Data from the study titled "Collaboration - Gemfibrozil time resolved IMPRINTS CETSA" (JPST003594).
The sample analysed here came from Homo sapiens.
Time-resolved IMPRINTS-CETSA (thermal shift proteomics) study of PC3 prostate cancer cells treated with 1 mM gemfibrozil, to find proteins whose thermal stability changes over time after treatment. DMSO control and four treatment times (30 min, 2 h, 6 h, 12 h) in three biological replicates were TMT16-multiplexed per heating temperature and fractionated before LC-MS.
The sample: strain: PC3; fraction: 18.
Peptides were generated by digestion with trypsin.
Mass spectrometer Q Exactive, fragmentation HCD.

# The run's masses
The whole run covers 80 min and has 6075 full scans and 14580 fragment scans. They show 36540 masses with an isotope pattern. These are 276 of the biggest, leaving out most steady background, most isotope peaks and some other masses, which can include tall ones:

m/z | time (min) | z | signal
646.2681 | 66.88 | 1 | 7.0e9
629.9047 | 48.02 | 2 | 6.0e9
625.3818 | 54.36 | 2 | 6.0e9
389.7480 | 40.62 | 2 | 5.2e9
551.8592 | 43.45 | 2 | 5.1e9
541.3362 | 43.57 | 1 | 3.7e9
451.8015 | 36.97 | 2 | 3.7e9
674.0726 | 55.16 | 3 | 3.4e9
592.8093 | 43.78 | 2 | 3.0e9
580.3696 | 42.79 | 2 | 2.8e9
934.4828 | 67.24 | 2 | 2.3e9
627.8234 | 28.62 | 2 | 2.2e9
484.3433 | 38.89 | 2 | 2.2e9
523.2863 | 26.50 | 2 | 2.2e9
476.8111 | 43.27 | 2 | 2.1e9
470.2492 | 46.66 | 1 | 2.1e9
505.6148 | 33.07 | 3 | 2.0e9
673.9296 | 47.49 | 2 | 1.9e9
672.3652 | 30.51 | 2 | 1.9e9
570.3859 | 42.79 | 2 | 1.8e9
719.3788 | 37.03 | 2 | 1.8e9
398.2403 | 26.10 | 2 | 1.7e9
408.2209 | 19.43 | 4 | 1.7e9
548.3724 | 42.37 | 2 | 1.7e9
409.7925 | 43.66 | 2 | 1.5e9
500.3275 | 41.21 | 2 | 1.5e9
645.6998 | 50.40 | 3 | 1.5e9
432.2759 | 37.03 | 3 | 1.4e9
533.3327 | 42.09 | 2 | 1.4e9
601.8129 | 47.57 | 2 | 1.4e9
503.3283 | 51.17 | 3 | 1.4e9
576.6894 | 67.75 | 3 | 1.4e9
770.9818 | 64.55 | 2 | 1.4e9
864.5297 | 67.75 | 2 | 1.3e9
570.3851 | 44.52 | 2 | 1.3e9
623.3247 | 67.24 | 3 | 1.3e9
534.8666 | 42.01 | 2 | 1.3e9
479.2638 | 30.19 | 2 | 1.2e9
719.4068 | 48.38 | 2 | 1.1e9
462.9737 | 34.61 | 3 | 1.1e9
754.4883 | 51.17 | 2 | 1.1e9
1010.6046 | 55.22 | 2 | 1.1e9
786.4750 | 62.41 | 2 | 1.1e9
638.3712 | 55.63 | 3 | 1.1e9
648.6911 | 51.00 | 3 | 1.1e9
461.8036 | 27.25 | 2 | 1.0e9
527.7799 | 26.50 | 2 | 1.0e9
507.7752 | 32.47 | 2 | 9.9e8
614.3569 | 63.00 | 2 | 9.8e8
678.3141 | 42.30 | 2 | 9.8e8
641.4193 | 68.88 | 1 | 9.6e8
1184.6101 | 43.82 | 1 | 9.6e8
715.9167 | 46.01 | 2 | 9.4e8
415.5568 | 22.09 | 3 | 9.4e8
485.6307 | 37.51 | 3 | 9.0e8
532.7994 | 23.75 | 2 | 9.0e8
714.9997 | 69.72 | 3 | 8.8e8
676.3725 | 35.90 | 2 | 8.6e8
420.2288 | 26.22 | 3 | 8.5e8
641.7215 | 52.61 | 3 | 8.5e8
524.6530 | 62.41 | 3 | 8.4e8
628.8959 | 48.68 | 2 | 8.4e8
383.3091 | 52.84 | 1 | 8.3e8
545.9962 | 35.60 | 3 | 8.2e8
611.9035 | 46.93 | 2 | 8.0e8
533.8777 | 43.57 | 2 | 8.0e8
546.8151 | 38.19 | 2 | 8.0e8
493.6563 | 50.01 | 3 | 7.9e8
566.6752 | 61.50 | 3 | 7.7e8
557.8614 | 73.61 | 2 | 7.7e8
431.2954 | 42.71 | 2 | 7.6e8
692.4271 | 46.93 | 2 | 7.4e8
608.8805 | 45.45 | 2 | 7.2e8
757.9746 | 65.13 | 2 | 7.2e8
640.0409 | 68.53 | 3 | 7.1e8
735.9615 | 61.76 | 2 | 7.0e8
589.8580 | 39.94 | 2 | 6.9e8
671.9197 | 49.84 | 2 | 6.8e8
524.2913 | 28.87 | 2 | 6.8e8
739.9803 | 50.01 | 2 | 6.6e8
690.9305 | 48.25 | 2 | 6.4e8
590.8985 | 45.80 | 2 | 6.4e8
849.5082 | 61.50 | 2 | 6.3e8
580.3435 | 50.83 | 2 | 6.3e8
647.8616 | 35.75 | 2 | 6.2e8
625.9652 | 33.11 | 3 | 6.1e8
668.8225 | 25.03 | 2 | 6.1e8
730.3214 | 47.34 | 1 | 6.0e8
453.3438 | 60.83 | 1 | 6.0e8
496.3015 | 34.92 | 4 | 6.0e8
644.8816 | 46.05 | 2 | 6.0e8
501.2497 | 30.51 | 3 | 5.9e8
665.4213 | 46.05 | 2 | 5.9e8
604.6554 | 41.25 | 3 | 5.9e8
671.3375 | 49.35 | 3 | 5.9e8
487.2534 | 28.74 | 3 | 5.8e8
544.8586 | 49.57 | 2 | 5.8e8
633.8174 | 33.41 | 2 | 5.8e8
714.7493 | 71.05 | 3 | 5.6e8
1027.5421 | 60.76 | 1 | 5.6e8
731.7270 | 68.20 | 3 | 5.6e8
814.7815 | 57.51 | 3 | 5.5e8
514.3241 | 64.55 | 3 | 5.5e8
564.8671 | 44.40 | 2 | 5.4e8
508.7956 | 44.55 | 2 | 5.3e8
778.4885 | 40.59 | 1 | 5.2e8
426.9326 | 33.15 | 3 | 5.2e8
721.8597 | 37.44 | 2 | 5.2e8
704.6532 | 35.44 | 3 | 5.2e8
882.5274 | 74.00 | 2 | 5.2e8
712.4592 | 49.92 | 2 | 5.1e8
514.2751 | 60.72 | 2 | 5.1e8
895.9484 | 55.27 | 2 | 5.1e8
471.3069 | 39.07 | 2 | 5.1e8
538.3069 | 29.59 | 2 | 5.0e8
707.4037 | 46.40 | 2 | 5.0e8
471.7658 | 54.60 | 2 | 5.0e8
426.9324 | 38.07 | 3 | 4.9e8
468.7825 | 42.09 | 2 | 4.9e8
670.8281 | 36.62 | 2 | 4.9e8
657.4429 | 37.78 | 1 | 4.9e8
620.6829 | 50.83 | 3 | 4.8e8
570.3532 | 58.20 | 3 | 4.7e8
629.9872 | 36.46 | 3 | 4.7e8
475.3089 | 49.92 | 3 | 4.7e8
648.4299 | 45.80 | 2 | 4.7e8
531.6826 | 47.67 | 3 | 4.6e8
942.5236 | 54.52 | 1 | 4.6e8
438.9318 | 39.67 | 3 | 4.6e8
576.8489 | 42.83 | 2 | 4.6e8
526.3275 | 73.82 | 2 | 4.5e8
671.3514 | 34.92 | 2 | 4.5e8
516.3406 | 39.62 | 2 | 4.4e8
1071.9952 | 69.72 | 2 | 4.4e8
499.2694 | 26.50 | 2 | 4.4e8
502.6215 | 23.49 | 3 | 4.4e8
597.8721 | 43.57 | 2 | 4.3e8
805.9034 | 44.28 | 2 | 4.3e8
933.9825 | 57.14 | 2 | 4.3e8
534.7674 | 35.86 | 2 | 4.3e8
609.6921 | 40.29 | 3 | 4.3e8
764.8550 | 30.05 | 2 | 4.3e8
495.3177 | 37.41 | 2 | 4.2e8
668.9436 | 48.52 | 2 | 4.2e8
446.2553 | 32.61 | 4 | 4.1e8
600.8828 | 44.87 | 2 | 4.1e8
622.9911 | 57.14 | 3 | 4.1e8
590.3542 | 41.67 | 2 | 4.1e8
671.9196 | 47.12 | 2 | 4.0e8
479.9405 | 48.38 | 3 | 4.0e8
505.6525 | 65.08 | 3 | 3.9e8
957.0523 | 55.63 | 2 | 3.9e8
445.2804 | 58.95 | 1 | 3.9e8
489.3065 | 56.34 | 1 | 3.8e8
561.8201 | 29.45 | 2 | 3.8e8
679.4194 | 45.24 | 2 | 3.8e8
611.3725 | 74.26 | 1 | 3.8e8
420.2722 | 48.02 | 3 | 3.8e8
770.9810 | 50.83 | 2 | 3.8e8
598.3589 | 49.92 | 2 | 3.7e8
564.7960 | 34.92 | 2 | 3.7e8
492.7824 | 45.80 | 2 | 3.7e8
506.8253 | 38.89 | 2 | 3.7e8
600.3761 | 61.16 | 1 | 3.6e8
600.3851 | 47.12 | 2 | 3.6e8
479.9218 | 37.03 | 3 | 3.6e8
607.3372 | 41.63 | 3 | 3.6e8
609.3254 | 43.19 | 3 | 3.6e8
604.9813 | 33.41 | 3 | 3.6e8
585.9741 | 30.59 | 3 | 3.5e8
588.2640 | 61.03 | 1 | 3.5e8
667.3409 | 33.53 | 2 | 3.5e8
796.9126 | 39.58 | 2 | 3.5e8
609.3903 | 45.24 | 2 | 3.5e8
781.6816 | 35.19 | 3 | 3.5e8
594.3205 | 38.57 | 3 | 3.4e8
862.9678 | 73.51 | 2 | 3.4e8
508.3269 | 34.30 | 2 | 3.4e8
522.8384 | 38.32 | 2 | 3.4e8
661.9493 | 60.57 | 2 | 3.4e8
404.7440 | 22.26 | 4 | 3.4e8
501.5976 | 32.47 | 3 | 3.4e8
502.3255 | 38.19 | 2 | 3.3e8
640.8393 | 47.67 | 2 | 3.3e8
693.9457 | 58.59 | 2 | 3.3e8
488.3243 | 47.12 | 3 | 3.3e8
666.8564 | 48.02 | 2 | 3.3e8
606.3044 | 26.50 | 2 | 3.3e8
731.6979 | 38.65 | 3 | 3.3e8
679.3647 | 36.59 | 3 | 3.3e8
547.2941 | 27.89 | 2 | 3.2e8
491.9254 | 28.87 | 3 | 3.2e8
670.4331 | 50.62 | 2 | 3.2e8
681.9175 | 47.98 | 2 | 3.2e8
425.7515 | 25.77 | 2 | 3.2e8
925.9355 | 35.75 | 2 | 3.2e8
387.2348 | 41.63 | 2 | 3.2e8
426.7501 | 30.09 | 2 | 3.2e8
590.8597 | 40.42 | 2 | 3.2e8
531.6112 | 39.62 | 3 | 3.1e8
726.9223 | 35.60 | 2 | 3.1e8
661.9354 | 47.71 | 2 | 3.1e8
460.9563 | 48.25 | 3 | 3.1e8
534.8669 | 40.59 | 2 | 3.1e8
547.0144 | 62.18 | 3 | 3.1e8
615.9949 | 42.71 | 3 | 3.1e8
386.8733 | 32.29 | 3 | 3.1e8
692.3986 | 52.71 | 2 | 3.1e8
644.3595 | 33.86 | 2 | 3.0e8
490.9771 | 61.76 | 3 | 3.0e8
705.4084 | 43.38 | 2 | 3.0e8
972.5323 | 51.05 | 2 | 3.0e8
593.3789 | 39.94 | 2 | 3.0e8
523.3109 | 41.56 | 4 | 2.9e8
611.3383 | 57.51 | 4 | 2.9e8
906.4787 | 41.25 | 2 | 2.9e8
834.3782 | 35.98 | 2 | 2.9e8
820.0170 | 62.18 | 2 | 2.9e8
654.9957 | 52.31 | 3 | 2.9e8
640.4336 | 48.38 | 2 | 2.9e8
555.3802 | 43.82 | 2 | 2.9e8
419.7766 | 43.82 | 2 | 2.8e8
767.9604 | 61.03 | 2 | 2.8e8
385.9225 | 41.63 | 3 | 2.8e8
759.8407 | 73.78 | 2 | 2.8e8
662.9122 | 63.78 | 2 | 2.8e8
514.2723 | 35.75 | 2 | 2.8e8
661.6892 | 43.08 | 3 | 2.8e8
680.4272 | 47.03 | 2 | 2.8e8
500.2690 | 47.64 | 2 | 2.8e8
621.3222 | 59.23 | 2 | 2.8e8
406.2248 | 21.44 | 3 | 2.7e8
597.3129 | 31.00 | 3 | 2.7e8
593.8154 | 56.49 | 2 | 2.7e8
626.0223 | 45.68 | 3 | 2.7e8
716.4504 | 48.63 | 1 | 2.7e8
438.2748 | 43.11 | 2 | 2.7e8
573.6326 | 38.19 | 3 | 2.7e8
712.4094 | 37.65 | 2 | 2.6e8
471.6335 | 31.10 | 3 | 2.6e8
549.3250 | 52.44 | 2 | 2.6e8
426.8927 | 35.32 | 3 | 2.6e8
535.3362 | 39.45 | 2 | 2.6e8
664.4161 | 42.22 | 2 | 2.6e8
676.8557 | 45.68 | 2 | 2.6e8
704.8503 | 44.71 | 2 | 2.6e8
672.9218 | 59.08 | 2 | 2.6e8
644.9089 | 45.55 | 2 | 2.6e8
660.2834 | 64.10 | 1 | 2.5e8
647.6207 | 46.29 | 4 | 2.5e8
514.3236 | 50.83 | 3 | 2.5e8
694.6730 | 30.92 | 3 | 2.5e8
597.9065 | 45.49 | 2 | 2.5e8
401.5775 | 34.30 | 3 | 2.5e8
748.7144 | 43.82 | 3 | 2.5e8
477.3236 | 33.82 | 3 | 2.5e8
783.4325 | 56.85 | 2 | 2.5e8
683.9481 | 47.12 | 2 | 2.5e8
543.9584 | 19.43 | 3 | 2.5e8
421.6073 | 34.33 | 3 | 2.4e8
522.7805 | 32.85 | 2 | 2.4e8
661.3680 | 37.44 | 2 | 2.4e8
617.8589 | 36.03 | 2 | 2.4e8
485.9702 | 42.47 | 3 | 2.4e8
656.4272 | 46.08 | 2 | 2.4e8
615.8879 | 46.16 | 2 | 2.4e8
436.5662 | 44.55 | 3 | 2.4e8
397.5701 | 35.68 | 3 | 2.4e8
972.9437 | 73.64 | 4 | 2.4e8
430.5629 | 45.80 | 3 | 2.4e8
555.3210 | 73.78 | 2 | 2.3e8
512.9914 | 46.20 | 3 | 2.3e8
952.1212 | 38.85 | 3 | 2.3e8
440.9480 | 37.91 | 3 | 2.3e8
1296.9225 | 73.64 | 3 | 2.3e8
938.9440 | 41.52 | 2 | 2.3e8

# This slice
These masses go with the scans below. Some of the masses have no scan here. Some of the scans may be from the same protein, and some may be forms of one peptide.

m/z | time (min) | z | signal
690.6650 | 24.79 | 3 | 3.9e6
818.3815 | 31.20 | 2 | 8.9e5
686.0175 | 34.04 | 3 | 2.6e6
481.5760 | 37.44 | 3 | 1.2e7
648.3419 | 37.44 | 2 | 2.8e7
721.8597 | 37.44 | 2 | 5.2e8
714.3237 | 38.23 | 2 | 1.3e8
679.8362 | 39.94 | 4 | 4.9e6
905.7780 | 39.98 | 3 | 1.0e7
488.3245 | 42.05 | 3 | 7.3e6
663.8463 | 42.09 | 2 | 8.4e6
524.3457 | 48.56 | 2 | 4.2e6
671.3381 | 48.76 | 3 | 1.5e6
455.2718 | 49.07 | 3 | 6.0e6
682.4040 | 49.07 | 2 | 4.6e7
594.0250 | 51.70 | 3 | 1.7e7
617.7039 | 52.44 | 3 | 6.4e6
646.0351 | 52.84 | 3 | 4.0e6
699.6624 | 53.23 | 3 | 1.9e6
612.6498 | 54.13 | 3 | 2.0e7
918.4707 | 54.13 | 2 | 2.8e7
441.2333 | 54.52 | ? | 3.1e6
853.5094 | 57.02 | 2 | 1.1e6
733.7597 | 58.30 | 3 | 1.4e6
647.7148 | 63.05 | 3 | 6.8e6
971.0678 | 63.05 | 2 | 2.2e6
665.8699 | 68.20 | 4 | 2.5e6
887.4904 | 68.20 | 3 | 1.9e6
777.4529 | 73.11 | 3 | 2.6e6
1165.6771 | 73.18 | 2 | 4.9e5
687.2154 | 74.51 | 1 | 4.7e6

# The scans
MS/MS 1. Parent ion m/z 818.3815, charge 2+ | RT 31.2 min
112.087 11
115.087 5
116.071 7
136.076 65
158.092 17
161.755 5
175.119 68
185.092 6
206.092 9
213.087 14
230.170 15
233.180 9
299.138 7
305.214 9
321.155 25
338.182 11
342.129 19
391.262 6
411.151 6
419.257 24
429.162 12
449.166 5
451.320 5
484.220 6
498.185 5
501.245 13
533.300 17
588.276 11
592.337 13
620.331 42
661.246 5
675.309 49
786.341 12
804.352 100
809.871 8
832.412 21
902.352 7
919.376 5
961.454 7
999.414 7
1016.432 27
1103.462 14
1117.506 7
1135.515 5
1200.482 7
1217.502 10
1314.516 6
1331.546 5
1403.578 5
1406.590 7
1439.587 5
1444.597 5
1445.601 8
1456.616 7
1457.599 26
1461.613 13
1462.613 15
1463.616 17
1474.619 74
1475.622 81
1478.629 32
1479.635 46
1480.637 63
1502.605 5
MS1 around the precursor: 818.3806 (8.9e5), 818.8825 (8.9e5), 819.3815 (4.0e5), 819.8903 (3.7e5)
What it could be:
1) [+304.2071]-NNSPDESSYYR - confident
Matched peaks:
175.119	y1
338.182	y2
501.245	y3
588.276	y4
675.309	y5
804.352	y6
919.376	y7
1016.432	y8
1103.462	y9
1217.502	y10
419.257	b1
533.300	b2
620.331	b3
832.412	b5
961.454	b6
1135.515	b8
158.092	y1-NH3
321.155	y2-NH3
484.220	y3-NH3
786.341	y6-H2O
902.352	y7-NH3
1200.482	y10-NH3
1117.506	b8-H2O
391.262	a1
592.337	a3
809.871	precursor-NH3++
185.092	internal SP
213.087	internal PD
342.129	internal PDE
429.162	internal SPDE
112.087	R-NH3 immonium
136.076	Y immonium
305.214	intact tag

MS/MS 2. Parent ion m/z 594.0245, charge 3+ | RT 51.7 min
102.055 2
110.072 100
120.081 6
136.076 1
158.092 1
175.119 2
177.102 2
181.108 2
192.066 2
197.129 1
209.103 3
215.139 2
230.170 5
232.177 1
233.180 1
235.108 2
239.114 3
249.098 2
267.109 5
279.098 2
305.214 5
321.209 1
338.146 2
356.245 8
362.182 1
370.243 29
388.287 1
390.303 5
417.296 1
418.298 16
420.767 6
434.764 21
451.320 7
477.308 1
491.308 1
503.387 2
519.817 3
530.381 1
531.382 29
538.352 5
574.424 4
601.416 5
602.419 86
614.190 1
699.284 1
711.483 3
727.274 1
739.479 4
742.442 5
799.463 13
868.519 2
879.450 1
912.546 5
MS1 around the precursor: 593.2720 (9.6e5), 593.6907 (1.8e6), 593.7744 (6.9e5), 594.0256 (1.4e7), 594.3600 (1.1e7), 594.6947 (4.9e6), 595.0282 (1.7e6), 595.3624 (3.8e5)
What it could be:
1) [+304.2071]-LLAHEIGFGSK[+304.2071] - confident
Matched peaks:
451.320	y1
538.352	y2
742.442	y4
799.463	y5
912.546	y6
418.298	b1
531.382	b2
602.419	b3
739.479	b4
370.243	b4++
868.519	b5
434.764	b5++
491.308	b6++
519.817	b7++
390.303	a1
503.387	a2
574.424	a3
711.483	a4
181.108	internal AH-CO
209.103	internal AH
239.114	internal HE-CO
249.098	internal HE-H2O
267.109	internal HE
338.146	internal AHE
102.055	E immonium
110.072	H immonium
120.081	F immonium
305.214	intact tag

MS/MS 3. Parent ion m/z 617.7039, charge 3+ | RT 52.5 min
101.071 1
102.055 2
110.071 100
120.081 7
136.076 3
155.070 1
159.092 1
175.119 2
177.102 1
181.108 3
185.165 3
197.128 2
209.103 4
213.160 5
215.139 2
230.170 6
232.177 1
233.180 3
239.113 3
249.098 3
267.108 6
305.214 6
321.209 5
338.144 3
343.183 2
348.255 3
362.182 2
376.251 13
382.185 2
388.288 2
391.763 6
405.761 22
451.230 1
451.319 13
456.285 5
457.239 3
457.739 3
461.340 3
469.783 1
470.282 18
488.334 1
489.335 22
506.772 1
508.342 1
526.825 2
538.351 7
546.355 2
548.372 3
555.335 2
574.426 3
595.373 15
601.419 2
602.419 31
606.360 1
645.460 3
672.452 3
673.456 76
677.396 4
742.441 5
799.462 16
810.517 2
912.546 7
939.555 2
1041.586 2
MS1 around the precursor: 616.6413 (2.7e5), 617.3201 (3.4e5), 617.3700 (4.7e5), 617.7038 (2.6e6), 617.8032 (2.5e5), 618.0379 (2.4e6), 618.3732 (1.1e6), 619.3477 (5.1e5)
Against scan 2, the neutral mass is about 71.04 Da heavier. The peaks in common include that scan's y1, y2, y4, y5 and y6. Moved by the same mass, divided by the ion's charge: that scan's b1 to 489.335 (b2 here), b2 to 602.419 (b3 here), b3 to 673.456 (b4 here), b4 to 810.517 (b5 here), b4++ to 405.761 (b5++ here).
What it could be:
1) [+304.2071]-ALLAHEIGFGSK[+304.2071] - confident
Matched peaks:
451.319	y1
538.351	y2
595.373	y3
742.441	y4
799.462	y5
912.546	y6
1041.586	y7
376.251	b1
489.335	b2
602.419	b3
673.456	b4
810.517	b5
405.761	b5++
939.555	b6
470.282	b6++
526.825	b7++
555.335	b8++
348.255	a1
461.340	a2
574.426	a3
645.460	a4
181.108	internal AH-CO
209.103	internal AH
239.113	internal HE-CO
249.098	internal HE-H2O
267.108	internal HE
338.144	internal AHE
451.230	internal LAHE
102.055	E immonium
110.071	H immonium
120.081	F immonium
305.214	intact tag

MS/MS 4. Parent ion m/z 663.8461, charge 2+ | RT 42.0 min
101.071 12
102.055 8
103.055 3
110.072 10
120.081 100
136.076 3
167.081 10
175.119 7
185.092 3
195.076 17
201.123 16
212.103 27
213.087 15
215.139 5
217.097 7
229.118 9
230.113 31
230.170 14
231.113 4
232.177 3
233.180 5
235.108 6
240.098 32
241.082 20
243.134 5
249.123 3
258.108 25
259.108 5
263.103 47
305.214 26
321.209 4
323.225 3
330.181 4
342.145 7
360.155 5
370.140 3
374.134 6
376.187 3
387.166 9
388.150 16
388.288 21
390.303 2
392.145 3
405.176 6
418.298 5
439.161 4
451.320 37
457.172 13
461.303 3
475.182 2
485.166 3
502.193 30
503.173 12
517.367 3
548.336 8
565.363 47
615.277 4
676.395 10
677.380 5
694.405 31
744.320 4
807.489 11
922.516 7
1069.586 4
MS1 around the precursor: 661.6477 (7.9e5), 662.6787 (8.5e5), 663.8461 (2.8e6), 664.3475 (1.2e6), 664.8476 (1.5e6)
What it could be:
1) QEFDLENK[+304.2071] - confident
Matched peaks:
451.320	y1
565.363	y2
694.405	y3
807.489	y4
922.516	y5
1069.586	y6
258.108	b2
405.176	b3
548.336	y2-NH3
676.395	y3-H2O
677.380	y3-NH3
240.098	b2-H2O
241.082	b2-NH3
387.166	b3-H2O
388.150	b3-NH3
502.193	b4-H2O
503.173	b4-NH3
615.277	b5-H2O
744.320	b6-H2O
101.071	a1
230.113	a2
201.123	internal DL-CO
215.139	internal LE-CO
229.118	internal DL
235.108	internal FD-CO
243.134	internal LE
263.103	internal FD
374.134	internal EFD-H2O
376.187	internal FDL
392.145	internal EFD
102.055	E immonium
120.081	F immonium
305.214	intact tag

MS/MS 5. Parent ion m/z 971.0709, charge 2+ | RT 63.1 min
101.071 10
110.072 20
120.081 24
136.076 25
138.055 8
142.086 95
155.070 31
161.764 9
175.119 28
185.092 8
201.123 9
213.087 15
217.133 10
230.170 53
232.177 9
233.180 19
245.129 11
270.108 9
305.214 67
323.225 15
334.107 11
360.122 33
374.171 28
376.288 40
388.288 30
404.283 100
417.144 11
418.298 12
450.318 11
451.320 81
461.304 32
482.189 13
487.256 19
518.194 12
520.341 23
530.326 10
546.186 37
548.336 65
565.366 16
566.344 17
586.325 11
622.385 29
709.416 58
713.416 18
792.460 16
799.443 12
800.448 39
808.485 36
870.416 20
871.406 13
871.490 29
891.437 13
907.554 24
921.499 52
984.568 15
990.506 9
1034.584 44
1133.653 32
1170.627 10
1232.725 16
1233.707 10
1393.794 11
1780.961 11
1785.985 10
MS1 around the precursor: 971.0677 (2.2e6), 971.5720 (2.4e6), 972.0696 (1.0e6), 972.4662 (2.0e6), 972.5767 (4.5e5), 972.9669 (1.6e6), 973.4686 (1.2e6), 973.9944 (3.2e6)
What it could be:
1) [+304.2071]-VGSPFELVVSGNK[+304.2071] - confident
Matched peaks:
451.320	y1
565.366	y2
622.385	y3
709.416	y4
808.485	y5
907.554	y6
1393.794	y10
404.283	b1
461.304	b2
548.336	b3
792.460	b5
921.499	b6
1034.584	b7
1133.653	b8
1232.725	b9
530.326	b3-H2O
376.288	a1
520.341	a3
185.092	internal SP
217.133	internal PF-CO
245.129	internal PF
374.171	internal PFE
487.256	internal PFEL
586.325	internal PFELV
120.081	F immonium
305.214	intact tag

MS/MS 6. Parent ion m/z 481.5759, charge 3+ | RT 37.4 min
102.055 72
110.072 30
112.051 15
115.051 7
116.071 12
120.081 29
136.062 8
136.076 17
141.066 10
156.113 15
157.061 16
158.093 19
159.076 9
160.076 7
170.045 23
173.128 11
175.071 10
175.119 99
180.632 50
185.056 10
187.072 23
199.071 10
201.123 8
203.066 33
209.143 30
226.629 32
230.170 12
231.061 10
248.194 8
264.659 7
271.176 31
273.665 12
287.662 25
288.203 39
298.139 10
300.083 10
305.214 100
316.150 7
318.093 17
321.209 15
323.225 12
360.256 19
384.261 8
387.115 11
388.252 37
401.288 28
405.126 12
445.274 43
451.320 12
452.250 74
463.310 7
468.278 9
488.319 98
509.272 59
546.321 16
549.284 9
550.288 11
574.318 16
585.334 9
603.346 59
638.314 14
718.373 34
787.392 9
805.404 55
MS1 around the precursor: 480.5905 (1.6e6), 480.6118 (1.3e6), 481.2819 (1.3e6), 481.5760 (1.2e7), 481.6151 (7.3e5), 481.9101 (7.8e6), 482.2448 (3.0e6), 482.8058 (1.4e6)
What it could be:
1) [+304.2071]-M[+15.9949]GESDDSILR - confident
Matched peaks:
175.119	y1
288.203	y2
401.288	y3
488.319	y4
603.346	y5
718.373	y6
805.404	y7
452.250	b1
509.272	b2
638.314	b3
158.093	y1-NH3
271.176	y2-NH3
384.261	y3-NH3
585.334	y5-H2O
787.392	y7-H2O
445.274	b2-CH4SO
574.318	b3-CH4SO
159.076	internal GE-CO
173.128	internal SI-CO
175.071	internal SD-CO
185.056	internal SD-H2O
187.072	internal GE
201.123	internal SI
203.066	internal SD
231.061	internal DD
298.139	internal DSI-H2O
300.083	internal SDD-H2O
316.150	internal DSI
318.093	internal SDD
405.126	internal SDDS
102.055	E immonium
305.214	intact tag

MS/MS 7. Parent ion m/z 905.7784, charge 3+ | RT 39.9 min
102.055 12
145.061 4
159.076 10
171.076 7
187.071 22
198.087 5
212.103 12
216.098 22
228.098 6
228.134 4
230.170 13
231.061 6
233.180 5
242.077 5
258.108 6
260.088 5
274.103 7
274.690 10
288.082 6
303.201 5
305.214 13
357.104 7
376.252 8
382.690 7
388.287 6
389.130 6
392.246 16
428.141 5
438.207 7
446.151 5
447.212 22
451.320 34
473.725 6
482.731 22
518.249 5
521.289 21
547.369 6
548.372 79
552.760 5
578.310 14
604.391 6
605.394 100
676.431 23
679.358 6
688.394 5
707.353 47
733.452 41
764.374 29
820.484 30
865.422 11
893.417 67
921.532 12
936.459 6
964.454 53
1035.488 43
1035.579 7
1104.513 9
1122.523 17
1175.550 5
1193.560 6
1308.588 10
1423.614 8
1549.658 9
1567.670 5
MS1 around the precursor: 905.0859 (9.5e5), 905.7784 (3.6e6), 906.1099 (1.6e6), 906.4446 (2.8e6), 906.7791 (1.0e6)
What it could be:
1) [+304.2071]-SEGEGEAASADDGSLNTSGAGPK[+304.2071] - confident
Matched peaks:
451.320	y1
548.372	y2
274.690	y2++
605.394	y3
303.201	y3++
676.431	y4
733.452	y5
820.484	y6
921.532	y7
1035.579	y8
392.246	b1
521.289	b2
578.310	b3
707.353	b4
764.374	b5
893.417	b6
964.454	b7
1035.488	b8
1122.523	b9
1193.560	b10
1308.588	b11
1423.614	b12
1567.670	b14
1104.513	b9-H2O
1175.550	b10-H2O
1549.658	b14-H2O
679.358	a4
865.422	a6
936.459	a7
145.061	internal GS
159.076	internal AS
187.071	internal EG
198.087	internal NT-H2O
216.098	internal NT
228.134	internal LN
231.061	internal DD
242.077	internal DGS-H2O
258.108	internal GEA
260.088	internal DGS
274.103	internal SAD
288.082	internal DDG
389.130	internal SADD
102.055	E immonium
305.214	intact tag

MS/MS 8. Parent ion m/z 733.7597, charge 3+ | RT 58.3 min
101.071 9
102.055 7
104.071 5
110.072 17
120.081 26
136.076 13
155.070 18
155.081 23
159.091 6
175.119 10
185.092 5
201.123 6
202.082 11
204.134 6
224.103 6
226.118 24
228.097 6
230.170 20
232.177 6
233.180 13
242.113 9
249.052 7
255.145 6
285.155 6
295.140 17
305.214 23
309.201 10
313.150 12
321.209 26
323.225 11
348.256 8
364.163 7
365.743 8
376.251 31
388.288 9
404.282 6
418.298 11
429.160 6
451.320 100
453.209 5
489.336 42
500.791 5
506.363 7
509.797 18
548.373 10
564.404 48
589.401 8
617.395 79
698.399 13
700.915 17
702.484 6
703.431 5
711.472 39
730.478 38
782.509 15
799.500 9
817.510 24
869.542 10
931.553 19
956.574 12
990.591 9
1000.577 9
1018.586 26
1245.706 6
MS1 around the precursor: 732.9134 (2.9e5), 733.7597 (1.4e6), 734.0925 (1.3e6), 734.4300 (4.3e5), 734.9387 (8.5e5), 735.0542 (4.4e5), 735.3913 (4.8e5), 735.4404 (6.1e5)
What it could be:
1) [+304.2071]-ALQLSNSPGASSAFLK[+304.2071] - confident
Matched peaks:
451.320	y1
564.404	y2
711.472	y3
782.509	y4
869.542	y5
956.574	y6
376.251	b1
489.336	b2
617.395	b3
730.478	b4
817.510	b5
931.553	b6
1018.586	b7
799.500	b5-H2O
1000.577	b7-H2O
348.256	a1
589.401	a3
702.484	a4
990.591	a7
155.081	internal PG
185.092	internal SP
201.123	internal LS
202.082	internal SN
224.103	internal SPG-H2O
226.118	internal PGA
242.113	internal SPG
313.150	internal SPGA
101.071	Q immonium
120.081	F immonium
305.214	intact tag

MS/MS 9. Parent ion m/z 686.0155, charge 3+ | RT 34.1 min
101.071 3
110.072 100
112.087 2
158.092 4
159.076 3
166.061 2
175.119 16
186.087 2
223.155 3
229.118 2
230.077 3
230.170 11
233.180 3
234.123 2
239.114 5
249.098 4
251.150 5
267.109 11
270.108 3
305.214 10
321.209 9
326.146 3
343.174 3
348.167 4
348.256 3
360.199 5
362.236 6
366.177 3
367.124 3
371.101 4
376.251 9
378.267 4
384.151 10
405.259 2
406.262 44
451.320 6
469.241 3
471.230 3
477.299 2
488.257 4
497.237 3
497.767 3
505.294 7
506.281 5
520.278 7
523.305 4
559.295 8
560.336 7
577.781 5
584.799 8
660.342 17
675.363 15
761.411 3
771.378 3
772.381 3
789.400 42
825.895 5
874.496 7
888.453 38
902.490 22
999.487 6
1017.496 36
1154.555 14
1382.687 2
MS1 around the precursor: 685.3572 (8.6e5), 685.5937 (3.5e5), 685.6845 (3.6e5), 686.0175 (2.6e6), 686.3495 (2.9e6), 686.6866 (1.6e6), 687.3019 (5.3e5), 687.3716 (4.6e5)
What it could be:
1) [+304.2071]-TPGN[+0.9840]NLHEVETAQGQR - fairly confident
Matched peaks:
175.119	y1
360.199	y3
488.257	y4
559.295	y5
660.342	y6
888.453	y8
1017.496	y9
1154.555	y10
577.781	y10++
825.895	y15++
406.262	b1
560.336	b3
675.363	b4
789.400	b5
902.490	b6
520.278	b7++
584.799	b8++
158.092	y1-NH3
343.174	y3-NH3
471.230	y4-NH3
771.378	y7-H2O
999.487	y9-H2O
772.381	b5-NH3
378.267	a1
761.411	a5
874.496	a6
186.087	internal QG
223.155	internal LH-CO
229.118	internal EV
230.077	internal N[+0.9840]N
239.114	internal HE-CO
249.098	internal HE-H2O
251.150	internal LH
267.109	internal HE
270.108	internal PGN[+0.9840]
348.167	internal HEV-H2O
366.177	internal HEV
384.151	internal PGN[+0.9840]N
497.237	internal PGN[+0.9840]NL
101.071	Q immonium
110.072	H immonium
112.087	R-NH3 immonium
305.214	intact tag

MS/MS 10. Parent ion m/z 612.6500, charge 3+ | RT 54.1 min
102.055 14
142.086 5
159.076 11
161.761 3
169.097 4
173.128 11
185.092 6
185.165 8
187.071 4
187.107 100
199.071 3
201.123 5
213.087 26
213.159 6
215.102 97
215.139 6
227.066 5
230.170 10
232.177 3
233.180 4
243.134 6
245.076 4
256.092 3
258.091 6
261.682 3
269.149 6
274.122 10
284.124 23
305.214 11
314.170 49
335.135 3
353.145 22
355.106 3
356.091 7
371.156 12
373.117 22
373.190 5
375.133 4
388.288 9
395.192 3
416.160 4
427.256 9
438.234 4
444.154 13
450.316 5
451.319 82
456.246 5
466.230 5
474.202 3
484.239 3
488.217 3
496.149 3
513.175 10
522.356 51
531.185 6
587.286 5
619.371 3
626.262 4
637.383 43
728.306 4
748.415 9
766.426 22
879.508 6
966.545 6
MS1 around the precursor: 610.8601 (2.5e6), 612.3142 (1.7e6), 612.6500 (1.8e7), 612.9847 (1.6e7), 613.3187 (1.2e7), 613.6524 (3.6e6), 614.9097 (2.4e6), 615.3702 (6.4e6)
What it could be:
1) DVVIC[+57.0215]PDASLEDAK[+304.2071] - confident
Matched peaks:
451.319	y1
522.356	y2
261.682	y2++
637.383	y3
766.426	y4
879.508	y5
966.545	y6
215.102	b2
314.170	b3
427.256	b4
587.286	b5
619.371	y3-H2O
748.415	y4-H2O
187.107	a2
159.076	internal AS
173.128	internal SL-CO
185.092	internal PD-CO
185.165	internal VI-CO
187.071	internal DA
201.123	internal SL
213.087	internal PD
213.159	internal VI
215.139	internal LE-CO
227.066	internal ED-H2O
243.134	internal LE
245.076	internal ED
258.091	internal C[+57.0215]P
274.122	internal IC[+57.0215]
284.124	internal PDA
371.156	internal PDAS
373.117	internal C[+57.0215]PD
373.190	internal VIC[+57.0215]
444.154	internal C[+57.0215]PDA
484.239	internal PDASL
102.055	E immonium
305.214	intact tag

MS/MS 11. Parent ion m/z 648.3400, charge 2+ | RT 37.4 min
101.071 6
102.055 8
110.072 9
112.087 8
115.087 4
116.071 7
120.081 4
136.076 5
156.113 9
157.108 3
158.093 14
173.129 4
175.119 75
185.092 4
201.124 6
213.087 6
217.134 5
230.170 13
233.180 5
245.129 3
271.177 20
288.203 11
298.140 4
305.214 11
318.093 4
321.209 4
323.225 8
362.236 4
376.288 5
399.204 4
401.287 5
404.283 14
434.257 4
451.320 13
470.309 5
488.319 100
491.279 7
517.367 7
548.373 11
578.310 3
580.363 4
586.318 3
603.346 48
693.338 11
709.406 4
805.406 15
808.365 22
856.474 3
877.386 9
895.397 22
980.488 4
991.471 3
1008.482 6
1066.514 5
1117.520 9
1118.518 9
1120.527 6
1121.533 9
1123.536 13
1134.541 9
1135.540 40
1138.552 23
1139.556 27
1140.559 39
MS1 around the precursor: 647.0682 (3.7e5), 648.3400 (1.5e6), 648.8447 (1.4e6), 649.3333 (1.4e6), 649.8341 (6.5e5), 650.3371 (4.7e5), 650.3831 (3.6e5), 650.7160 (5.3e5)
Relative to scan 6, the neutral mass is about 147.04 Da lighter. The two peak together, so the shorter may have broken off the longer in the ion source. Recurring here: scan 6's y1, y2, y3, y4, y5 and y7. Shifted by that mass: scan 6's b2 to 362.236 (b1 here), b3 to 491.279 (b2 here).
What it could be:
1) [+304.2071]-GESDDSILR - confident
Matched peaks:
175.119	y1
288.203	y2
401.287	y3
488.319	y4
603.346	y5
805.406	y7
362.236	b1
491.279	b2
578.310	b3
693.338	b4
808.365	b5
895.397	b6
1008.482	b7
157.108	y1-H2O
158.093	y1-NH3
271.177	y2-NH3
470.309	y4-H2O
586.318	y5-NH3
877.386	b6-H2O
980.488	a7
173.129	internal SI-CO
201.124	internal SI
318.093	internal SDD
102.055	E immonium
112.087	R-NH3 immonium
305.214	intact tag

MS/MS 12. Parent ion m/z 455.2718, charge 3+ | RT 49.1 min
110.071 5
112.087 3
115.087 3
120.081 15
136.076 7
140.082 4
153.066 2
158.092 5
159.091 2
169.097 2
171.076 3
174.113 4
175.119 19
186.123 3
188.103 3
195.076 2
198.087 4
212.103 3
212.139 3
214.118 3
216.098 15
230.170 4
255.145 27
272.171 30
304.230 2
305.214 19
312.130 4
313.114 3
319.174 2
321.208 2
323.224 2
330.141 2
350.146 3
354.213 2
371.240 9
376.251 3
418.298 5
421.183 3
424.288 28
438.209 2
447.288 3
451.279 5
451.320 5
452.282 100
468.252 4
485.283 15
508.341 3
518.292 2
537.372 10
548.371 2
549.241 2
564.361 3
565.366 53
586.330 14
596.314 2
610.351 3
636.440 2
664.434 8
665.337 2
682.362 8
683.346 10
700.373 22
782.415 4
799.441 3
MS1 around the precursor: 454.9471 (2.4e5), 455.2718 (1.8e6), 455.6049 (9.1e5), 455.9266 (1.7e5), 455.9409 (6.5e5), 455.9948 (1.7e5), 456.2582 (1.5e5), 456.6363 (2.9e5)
What it could be:
1) [+304.2071]-FIVNTNVPR - confident
Matched peaks:
175.119	y1
272.171	y2
371.240	y3
186.123	y3++
485.283	y4
586.330	y5
700.373	y6
799.441	y7
452.282	b1
565.366	b2
664.434	b3
158.092	y1-NH3
255.145	y2-NH3
354.213	y3-NH3
468.252	y4-NH3
682.362	y6-H2O
683.346	y6-NH3
782.415	y7-NH3
424.288	a1
537.372	a2
636.440	a3
188.103	internal NT-CO
198.087	internal NT-H2O
214.118	internal VN
216.098	internal NT
312.130	internal NTN-H2O
330.141	internal NTN
112.087	R-NH3 immonium
120.081	F immonium
305.214	intact tag

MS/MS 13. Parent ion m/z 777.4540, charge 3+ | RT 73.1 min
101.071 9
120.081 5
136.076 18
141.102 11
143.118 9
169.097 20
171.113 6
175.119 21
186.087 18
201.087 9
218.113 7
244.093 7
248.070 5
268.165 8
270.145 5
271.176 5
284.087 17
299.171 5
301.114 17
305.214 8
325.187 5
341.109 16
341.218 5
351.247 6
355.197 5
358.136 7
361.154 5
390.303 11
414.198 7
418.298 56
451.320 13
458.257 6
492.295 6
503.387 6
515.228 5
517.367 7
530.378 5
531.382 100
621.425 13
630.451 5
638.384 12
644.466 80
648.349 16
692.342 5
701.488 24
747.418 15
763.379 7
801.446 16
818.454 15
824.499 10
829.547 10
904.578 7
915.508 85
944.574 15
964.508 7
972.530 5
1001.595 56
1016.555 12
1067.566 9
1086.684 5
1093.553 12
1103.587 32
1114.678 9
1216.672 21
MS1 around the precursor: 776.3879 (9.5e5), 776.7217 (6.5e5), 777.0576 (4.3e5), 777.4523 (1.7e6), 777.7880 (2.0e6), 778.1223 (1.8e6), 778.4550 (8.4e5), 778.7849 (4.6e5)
What it could be:
1) [+304.2071]-LIIGQN[+0.9840]GILSTPAVSC[+57.0215]IIR - confident
Matched peaks:
175.119	y1
648.349	y5
747.418	y6
818.454	y7
915.508	y8
458.257	y8++
1016.555	y9
1103.587	y10
1216.672	y11
418.298	b1
531.382	b2
644.466	b3
701.488	b4
829.547	b5
944.574	b6
1001.595	b7
1114.678	b8
271.176	y2-NH3
390.303	a1
503.387	a2
1086.684	a8
141.102	internal PA-CO
143.118	internal IG-CO
169.097	internal PA
171.113	internal IG
186.087	internal GQ
244.093	internal QN[+0.9840]
248.070	internal SC[+57.0215]
268.165	internal PAV
270.145	internal TPA
299.171	internal IGQ
301.114	internal GQN[+0.9840]
355.197	internal PAVS
358.136	internal GQN[+0.9840]G
361.154	internal SC[+57.0215]I
414.198	internal IGQN[+0.9840]
515.228	internal PAVSC[+57.0215]
101.071	Q immonium
305.214	intact tag

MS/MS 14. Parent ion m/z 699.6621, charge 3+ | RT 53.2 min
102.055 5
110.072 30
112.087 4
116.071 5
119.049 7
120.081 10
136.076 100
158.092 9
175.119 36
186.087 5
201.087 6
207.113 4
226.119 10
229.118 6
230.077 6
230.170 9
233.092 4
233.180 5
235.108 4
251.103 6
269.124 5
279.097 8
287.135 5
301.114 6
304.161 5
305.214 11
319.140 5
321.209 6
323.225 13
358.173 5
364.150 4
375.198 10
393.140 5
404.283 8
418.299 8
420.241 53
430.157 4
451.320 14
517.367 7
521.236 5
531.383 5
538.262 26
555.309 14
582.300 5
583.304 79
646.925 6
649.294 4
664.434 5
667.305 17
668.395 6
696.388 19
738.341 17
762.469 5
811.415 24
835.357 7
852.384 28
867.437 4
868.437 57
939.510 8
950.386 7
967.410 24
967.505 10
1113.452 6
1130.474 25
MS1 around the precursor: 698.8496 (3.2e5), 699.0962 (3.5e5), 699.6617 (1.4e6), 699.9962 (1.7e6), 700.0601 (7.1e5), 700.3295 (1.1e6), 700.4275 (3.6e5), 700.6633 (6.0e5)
What it could be:
1) [+304.2071]-DYIDGVYDNAEYAER - confident
Matched peaks:
175.119	y1
304.161	y2
375.198	y3
538.262	y4
667.305	y5
738.341	y6
852.384	y7
967.410	y8
1130.474	y9
420.241	b1
583.304	b2
696.388	b3
811.415	b4
868.437	b5
967.505	b6
158.092	y1-NH3
287.135	y2-NH3
358.173	y3-NH3
521.236	y4-NH3
649.294	y5-H2O
835.357	y7-NH3
950.386	y8-NH3
1113.452	y9-NH3
555.309	a2
668.395	a3
939.510	a6
186.087	internal NA
201.087	internal AE
207.113	internal YA-CO
229.118	internal ID
230.077	internal DN
235.108	internal YA
251.103	internal YD-CO
279.097	internal YD
301.114	internal DNA
364.150	internal AEY
393.140	internal YDN
430.157	internal DNAE
102.055	E immonium
112.087	R-NH3 immonium
136.076	Y immonium
305.214	intact tag

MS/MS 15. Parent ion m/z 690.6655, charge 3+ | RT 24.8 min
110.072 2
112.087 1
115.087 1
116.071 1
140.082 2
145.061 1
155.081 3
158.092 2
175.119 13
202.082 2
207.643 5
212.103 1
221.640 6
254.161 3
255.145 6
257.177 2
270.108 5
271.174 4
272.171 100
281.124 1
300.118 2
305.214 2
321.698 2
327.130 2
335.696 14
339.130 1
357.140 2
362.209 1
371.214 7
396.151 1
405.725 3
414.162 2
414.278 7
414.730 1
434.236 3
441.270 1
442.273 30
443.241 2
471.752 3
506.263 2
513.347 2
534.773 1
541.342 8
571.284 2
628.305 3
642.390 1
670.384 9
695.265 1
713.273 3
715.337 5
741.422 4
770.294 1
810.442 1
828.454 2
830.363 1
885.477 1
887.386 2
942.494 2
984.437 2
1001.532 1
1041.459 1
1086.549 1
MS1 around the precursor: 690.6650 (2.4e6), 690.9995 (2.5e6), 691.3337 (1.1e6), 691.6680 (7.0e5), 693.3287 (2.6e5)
What it could be:
1) [+304.2071]-HVEASGGSGPGDSGPSDPR - confident
Matched peaks:
175.119	y1
272.171	y2
571.284	y5
628.305	y6
715.337	y7
830.363	y8
887.386	y9
984.437	y10
1041.459	y11
442.273	b1
221.640	b1++
541.342	b2
271.174	b2++
670.384	b3
335.696	b3++
741.422	b4
371.214	b4++
828.454	b5
414.730	b5++
885.477	b6
443.241	b6++
942.494	b7
471.752	b7++
1086.549	b9
158.092	y1-NH3
254.161	y2-H2O
255.145	y2-NH3
362.209	b4-H2O++
810.442	b5-H2O
405.725	b5-H2O++
434.236	b6-H2O++
506.263	b8-H2O++
534.773	b9-H2O++
414.278	a1
513.347	a2
642.390	a3
145.061	internal SG
155.081	internal GP
202.082	internal SGG
212.103	internal GPG
270.108	internal PGD
300.118	internal PSD
327.130	internal GPGD
357.140	internal PGDS
414.162	internal PGDSG
110.072	H immonium
112.087	R-NH3 immonium
305.214	intact tag

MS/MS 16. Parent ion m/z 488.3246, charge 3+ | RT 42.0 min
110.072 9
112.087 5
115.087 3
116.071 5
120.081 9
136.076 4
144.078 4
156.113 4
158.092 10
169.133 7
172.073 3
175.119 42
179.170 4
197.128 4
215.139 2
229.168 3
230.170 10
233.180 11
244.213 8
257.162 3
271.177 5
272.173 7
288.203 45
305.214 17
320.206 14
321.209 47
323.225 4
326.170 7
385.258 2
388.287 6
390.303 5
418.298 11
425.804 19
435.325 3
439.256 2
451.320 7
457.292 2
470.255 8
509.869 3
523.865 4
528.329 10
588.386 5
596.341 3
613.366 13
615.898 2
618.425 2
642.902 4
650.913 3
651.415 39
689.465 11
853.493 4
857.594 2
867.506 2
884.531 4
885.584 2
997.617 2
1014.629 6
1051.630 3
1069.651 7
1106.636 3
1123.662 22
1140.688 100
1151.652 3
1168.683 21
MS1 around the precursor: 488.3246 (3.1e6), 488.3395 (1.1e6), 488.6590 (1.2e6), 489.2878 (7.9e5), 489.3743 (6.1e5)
What it could be:
1) [+304.2071]-LK[+304.2071]PVELR - leaning
Matched peaks:
175.119	y1
288.203	y2
613.366	y5
418.298	b1
425.804	b2++
523.865	b4++
588.386	b5++
158.092	y1-NH3
271.177	y2-NH3
596.341	y5-NH3
390.303	a1
326.170	internal PVE
439.256	internal PVEL
112.087	R-NH3 immonium
305.214	intact tag

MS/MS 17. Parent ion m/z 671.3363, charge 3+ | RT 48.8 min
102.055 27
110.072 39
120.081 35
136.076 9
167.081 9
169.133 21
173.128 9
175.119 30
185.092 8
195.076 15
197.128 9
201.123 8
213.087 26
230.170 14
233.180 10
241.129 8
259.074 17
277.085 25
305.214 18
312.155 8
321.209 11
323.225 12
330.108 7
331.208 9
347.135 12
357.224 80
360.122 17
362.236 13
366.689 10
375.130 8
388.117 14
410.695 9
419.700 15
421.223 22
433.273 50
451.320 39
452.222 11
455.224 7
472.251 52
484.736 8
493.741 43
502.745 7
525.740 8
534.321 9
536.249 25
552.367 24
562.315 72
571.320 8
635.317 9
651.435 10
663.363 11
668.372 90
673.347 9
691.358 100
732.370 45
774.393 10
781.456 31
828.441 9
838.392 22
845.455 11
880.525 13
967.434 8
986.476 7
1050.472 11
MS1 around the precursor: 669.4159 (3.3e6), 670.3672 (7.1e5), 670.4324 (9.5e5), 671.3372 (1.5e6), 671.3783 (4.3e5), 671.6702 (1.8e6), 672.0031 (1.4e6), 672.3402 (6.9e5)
What it could be:
1) [+304.2071]-GAEEM[+15.9949]ETVIPVDVM[+15.9949]R - confident
Matched peaks:
175.119	y1
421.223	y3
536.249	y4
635.317	y5
732.370	y6
366.689	y6++
845.455	y7
362.236	b1
433.273	b2
562.315	b3
691.358	b4
838.392	b5
967.434	b6
357.224	y3-CH4SO
472.251	y4-CH4SO
571.320	y5-CH4SO
668.372	y6-CH4SO
781.456	y7-CH4SO
880.525	y8-CH4SO
673.347	b4-H2O
774.393	b5-CH4SO
1050.472	b7-H2O
534.321	a3
663.363	a4
312.155	internal PVD
102.055	E immonium
305.214	intact tag

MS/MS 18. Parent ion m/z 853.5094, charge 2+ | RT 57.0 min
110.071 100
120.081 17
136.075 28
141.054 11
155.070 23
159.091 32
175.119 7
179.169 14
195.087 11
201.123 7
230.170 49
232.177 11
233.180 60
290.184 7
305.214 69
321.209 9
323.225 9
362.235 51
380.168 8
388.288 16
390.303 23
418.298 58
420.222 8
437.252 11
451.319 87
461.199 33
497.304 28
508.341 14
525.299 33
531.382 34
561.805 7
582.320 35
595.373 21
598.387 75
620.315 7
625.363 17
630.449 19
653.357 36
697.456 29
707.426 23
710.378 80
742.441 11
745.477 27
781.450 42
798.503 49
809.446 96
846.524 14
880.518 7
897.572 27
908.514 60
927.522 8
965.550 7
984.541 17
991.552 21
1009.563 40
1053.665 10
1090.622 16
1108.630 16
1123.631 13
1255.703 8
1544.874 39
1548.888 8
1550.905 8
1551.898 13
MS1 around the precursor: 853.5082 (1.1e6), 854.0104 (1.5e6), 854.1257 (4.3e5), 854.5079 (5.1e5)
What it could be:
1) [+304.2071]-GYGAGVVTVFK[+304.2071] - confident
Matched peaks:
451.319	y1
598.387	y2
697.456	y3
798.503	y4
897.572	y5
1053.665	y7
362.235	b1
525.299	b2
582.320	b3
653.357	b4
710.378	b5
809.446	b6
908.514	b7
1009.563	b8
1108.630	b9
1255.703	b10
991.552	b8-H2O
1090.622	b9-H2O
497.304	a2
625.363	a4
781.450	a6
880.518	a7
201.123	internal VT
120.081	F immonium
136.075	Y immonium
305.214	intact tag

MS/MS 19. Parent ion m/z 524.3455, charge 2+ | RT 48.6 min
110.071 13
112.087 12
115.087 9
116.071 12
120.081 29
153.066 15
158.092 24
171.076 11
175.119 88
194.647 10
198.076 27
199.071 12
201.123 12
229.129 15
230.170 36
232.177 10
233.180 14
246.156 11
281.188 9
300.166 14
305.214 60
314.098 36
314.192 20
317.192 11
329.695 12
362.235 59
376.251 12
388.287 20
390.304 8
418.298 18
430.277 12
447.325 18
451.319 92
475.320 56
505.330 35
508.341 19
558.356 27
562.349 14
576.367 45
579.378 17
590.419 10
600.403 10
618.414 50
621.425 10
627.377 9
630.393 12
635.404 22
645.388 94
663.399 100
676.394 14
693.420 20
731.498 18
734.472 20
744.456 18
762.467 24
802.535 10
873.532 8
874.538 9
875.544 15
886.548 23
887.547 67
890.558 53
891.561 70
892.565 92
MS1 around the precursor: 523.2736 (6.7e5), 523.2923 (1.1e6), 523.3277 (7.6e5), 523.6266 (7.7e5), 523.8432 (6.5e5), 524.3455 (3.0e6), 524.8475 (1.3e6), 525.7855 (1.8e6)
What it could be:
1) [+304.2071]-LSIIAAR - confident
Matched peaks:
175.119	y1
246.156	y2
317.192	y3
430.277	y4
630.393	y6
418.298	b1
505.330	b2
618.414	b3
731.498	b4
802.535	b5
158.092	y1-NH3
229.129	y2-NH3
300.166	y3-NH3
600.403	b3-H2O
390.304	a1
590.419	a3
112.087	R-NH3 immonium
305.214	intact tag

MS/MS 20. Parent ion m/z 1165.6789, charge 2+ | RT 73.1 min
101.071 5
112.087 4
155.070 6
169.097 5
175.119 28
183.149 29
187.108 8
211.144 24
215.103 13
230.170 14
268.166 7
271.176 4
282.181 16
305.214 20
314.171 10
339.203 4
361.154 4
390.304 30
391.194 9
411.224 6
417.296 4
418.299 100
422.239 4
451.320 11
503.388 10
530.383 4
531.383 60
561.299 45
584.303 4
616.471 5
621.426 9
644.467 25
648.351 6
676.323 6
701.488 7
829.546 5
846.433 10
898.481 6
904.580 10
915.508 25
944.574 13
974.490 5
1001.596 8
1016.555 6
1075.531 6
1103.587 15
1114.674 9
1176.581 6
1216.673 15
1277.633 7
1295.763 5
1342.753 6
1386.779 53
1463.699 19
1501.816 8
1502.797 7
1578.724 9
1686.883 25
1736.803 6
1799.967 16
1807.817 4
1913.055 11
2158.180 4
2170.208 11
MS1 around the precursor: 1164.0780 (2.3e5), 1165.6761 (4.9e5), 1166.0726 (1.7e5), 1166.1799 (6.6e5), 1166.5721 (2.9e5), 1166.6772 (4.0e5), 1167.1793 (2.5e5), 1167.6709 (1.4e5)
Same neutral mass as scan 13, at another charge and at about the same time. Shared peaks include scan 13's b7, b8, y1, y5, y8, y9, y10 and y11.
What it could be:
1) [+304.2071]-LIIGQN[+0.9840]GILSTPAVSC[+57.0215]IIR - confident
Matched peaks:
175.119	y1
648.351	y5
915.508	y8
1016.555	y9
1103.587	y10
1216.673	y11
1386.779	y13
1501.816	y14
1686.883	y16
1799.967	y17
1913.055	y18
418.299	b1
531.383	b2
644.467	b3
701.488	b4
829.546	b5
944.574	b6
1001.596	b7
1114.674	b8
271.176	y2-NH3
898.481	y8-NH3
390.304	a1
503.388	a2
616.471	a3
169.097	internal PA
187.108	internal VS
268.166	internal PAV
361.154	internal SC[+57.0215]I
101.071	Q immonium
112.087	R-NH3 immonium
305.214	intact tag

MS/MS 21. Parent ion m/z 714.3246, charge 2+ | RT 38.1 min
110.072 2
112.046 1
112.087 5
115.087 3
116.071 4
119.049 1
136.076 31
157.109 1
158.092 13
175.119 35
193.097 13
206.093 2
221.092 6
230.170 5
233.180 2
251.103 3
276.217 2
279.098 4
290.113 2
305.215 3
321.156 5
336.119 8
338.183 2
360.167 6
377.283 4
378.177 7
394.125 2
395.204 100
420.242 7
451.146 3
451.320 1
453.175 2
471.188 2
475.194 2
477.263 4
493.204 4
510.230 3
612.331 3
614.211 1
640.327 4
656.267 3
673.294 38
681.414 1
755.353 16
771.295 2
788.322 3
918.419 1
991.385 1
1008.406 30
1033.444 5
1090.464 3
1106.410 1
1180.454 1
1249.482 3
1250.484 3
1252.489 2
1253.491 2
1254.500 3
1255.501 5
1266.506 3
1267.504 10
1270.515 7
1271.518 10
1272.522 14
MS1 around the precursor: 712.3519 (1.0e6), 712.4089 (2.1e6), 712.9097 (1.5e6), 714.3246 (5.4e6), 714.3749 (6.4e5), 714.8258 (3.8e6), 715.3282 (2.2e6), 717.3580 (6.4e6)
What it could be:
1) [+304.2071]-DGYDYDGYR - confident
Matched peaks:
175.119	y1
338.183	y2
395.204	y3
510.230	y4
673.294	y5
788.322	y6
1008.406	y8
420.242	b1
477.263	b2
640.327	b3
755.353	b4
918.419	b5
1033.444	b6
1090.464	b7
157.109	y1-H2O
158.092	y1-NH3
321.156	y2-NH3
378.177	y3-NH3
493.204	y4-NH3
656.267	y5-NH3
771.295	y6-NH3
991.385	y8-NH3
612.331	a3
193.097	internal GY-CO
221.092	internal GY
251.103	internal YD-CO
279.098	internal YD
336.119	internal GYD
394.125	internal DYD
451.146	internal DYDG
112.087	R-NH3 immonium
136.076	Y immonium
305.215	intact tag

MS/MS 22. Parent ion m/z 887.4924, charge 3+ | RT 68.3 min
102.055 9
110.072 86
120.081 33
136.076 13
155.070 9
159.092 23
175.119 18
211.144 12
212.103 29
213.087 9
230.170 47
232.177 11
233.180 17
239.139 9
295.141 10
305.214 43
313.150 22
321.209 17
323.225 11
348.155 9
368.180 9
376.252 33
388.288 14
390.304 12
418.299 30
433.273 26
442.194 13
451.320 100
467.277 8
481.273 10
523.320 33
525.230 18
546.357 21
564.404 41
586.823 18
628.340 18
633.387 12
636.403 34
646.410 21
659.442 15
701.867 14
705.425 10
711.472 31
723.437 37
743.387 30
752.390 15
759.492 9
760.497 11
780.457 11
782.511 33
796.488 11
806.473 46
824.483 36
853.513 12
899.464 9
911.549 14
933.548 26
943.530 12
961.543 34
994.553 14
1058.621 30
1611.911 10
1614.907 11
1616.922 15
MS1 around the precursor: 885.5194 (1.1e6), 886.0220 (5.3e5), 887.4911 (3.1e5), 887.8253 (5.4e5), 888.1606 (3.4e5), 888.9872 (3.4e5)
What it could be:
1) [+304.2071]-AFLSTHPNTETVFEAFLK[+304.2071] - confident
Matched peaks:
451.320	y1
564.404	y2
711.472	y3
782.511	y4
911.549	y5
1058.621	y6
376.252	b1
523.320	b2
636.403	b3
723.437	b4
824.483	b5
961.543	b6
481.273	b6++
586.823	b8++
701.867	b10++
752.390	b11++
705.425	b4-H2O
806.473	b5-H2O
943.530	b6-H2O
628.340	b9-H2O++
743.387	b11-H2O++
796.488	a5
933.548	a6
212.103	internal PN
295.141	internal PNT-H2O
313.150	internal PNT
348.155	internal FEA
442.194	internal PNTE
102.055	E immonium
110.072	H immonium
120.081	F immonium
305.214	intact tag

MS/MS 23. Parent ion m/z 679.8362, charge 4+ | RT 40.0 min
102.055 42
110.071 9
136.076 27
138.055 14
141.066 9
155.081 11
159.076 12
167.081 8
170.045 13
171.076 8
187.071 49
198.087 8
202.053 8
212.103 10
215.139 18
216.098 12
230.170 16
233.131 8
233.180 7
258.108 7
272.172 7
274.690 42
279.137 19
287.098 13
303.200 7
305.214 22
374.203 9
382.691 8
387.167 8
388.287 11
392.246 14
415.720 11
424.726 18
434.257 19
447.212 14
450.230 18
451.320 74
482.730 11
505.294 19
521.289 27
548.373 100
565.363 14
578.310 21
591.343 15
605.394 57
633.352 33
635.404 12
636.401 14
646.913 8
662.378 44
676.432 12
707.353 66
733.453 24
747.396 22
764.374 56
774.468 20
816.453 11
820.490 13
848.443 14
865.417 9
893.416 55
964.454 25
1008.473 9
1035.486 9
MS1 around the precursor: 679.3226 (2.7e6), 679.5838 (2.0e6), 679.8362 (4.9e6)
What it could be:
1) [+304.2071]-SEGEGEAASADDGSLNTSGAGPK[+304.2071] picked at isotope +1 - confident
Matched peaks:
451.320	y1
548.373	y2
274.690	y2++
605.394	y3
303.200	y3++
676.432	y4
733.453	y5
820.490	y6
392.246	b1
521.289	b2
578.310	b3
707.353	b4
764.374	b5
893.416	b6
964.454	b7
1035.486	b8
865.417	a6
141.066	internal AS-H2O
155.081	internal GP
159.076	internal AS
187.071	internal EG
198.087	internal NT-H2O
216.098	internal NT
258.108	internal GEA
102.055	E immonium
305.214	intact tag

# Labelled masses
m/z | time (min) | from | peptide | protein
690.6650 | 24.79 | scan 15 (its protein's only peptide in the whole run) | [+304.2071]-HVEASGGSGPGDSGPSDPR | ZC3H4 (rests on one peptide)
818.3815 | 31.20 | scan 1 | [+304.2071]-NNSPDESSYYR | SEC23B (or a close relative)
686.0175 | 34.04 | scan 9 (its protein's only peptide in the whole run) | [+304.2071]-TPGN[+0.9840]NLHEVETAQGQR | EIF1AD (rests on one peptide)
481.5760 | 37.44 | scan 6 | [+304.2071]-M[+15.9949]GESDDSILR | RPS21
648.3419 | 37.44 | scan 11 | [+304.2071]-GESDDSILR | RPS21
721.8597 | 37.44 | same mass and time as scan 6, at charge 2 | [+304.2071]-M[+15.9949]GESDDSILR | RPS21
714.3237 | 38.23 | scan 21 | [+304.2071]-DGYDYDGYR | SRSF1
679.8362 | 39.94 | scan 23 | [+304.2071]-SEGEGEAASADDGSLNTSGAGPK[+304.2071] picked at isotope +1 | BABAM1
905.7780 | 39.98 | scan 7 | [+304.2071]-SEGEGEAASADDGSLNTSGAGPK[+304.2071] | BABAM1
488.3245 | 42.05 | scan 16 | [+304.2071]-LK[+304.2071]PVELR (uncertain) | PRKDC (or a close relative), if the peptide is right
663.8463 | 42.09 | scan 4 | QEFDLENK[+304.2071] | PGM5
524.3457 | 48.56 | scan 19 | [+304.2071]-LSIIAAR | PGM5 (or a close relative)
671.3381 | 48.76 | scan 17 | [+304.2071]-GAEEM[+15.9949]ETVIPVDVM[+15.9949]R | PARK7
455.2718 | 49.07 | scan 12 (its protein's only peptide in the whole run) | [+304.2071]-FIVNTNVPR | MIF (rests on one peptide)
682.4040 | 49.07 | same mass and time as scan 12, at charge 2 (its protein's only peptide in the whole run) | [+304.2071]-FIVNTNVPR | MIF (rests on one peptide)
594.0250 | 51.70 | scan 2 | [+304.2071]-LLAHEIGFGSK[+304.2071] | PARK7
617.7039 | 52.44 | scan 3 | [+304.2071]-ALLAHEIGFGSK[+304.2071] | PARK7
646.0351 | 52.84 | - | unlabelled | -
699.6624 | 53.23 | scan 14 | [+304.2071]-DYIDGVYDNAEYAER | CD109
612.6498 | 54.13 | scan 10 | DVVIC[+57.0215]PDASLEDAK[+304.2071] | PARK7
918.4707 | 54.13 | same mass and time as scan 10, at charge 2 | DVVIC[+57.0215]PDASLEDAK[+304.2071] | PARK7
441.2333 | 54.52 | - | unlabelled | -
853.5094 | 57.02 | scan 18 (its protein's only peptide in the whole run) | [+304.2071]-GYGAGVVTVFK[+304.2071] | ADPRS (rests on one peptide)
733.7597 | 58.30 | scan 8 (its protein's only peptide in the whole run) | [+304.2071]-ALQLSNSPGASSAFLK[+304.2071] | AKAP13 (rests on one peptide)
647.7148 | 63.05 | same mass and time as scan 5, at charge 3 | [+304.2071]-VGSPFELVVSGNK[+304.2071] | CD109
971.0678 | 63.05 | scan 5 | [+304.2071]-VGSPFELVVSGNK[+304.2071] | CD109
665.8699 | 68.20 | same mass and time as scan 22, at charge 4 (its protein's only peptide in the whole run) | [+304.2071]-AFLSTHPNTETVFEAFLK[+304.2071] | TP53RK (rests on one peptide)
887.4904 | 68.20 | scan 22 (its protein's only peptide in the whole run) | [+304.2071]-AFLSTHPNTETVFEAFLK[+304.2071] | TP53RK (rests on one peptide)
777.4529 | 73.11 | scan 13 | [+304.2071]-LIIGQN[+0.9840]GILSTPAVSC[+57.0215]IIR | PGM5
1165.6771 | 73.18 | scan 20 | [+304.2071]-LIIGQN[+0.9840]GILSTPAVSC[+57.0215]IIR | PGM5
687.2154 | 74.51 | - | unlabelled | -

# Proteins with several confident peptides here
- Scans 2, 3, 10 and 17: 4 peptides of Parkinson disease protein 7 (PARK7, Q99497). These scans cover residues 13-27, 49-62 and 111-122 of its 189 residues.
- Scans 4, 13, 19 and 20: 3 peptides of Phosphoglucomutase-like protein 5 (PGM5, Q15124). These scans cover residues 91-109, 178-185 and 404-410 of its 567 residues. 1 of the peptides could also come from a close relative.
- Scans 5 and 14: 2 peptides of CD109 antigen (CD109, Q6YHK3). These scans cover residues 479-491 and 649-663 of its 1445 residues.
- Scans 6 and 11: 2 peptides of Small ribosomal subunit protein eS21 (RPS21, P63220). These scans cover residues 62-71 of its 83 residues.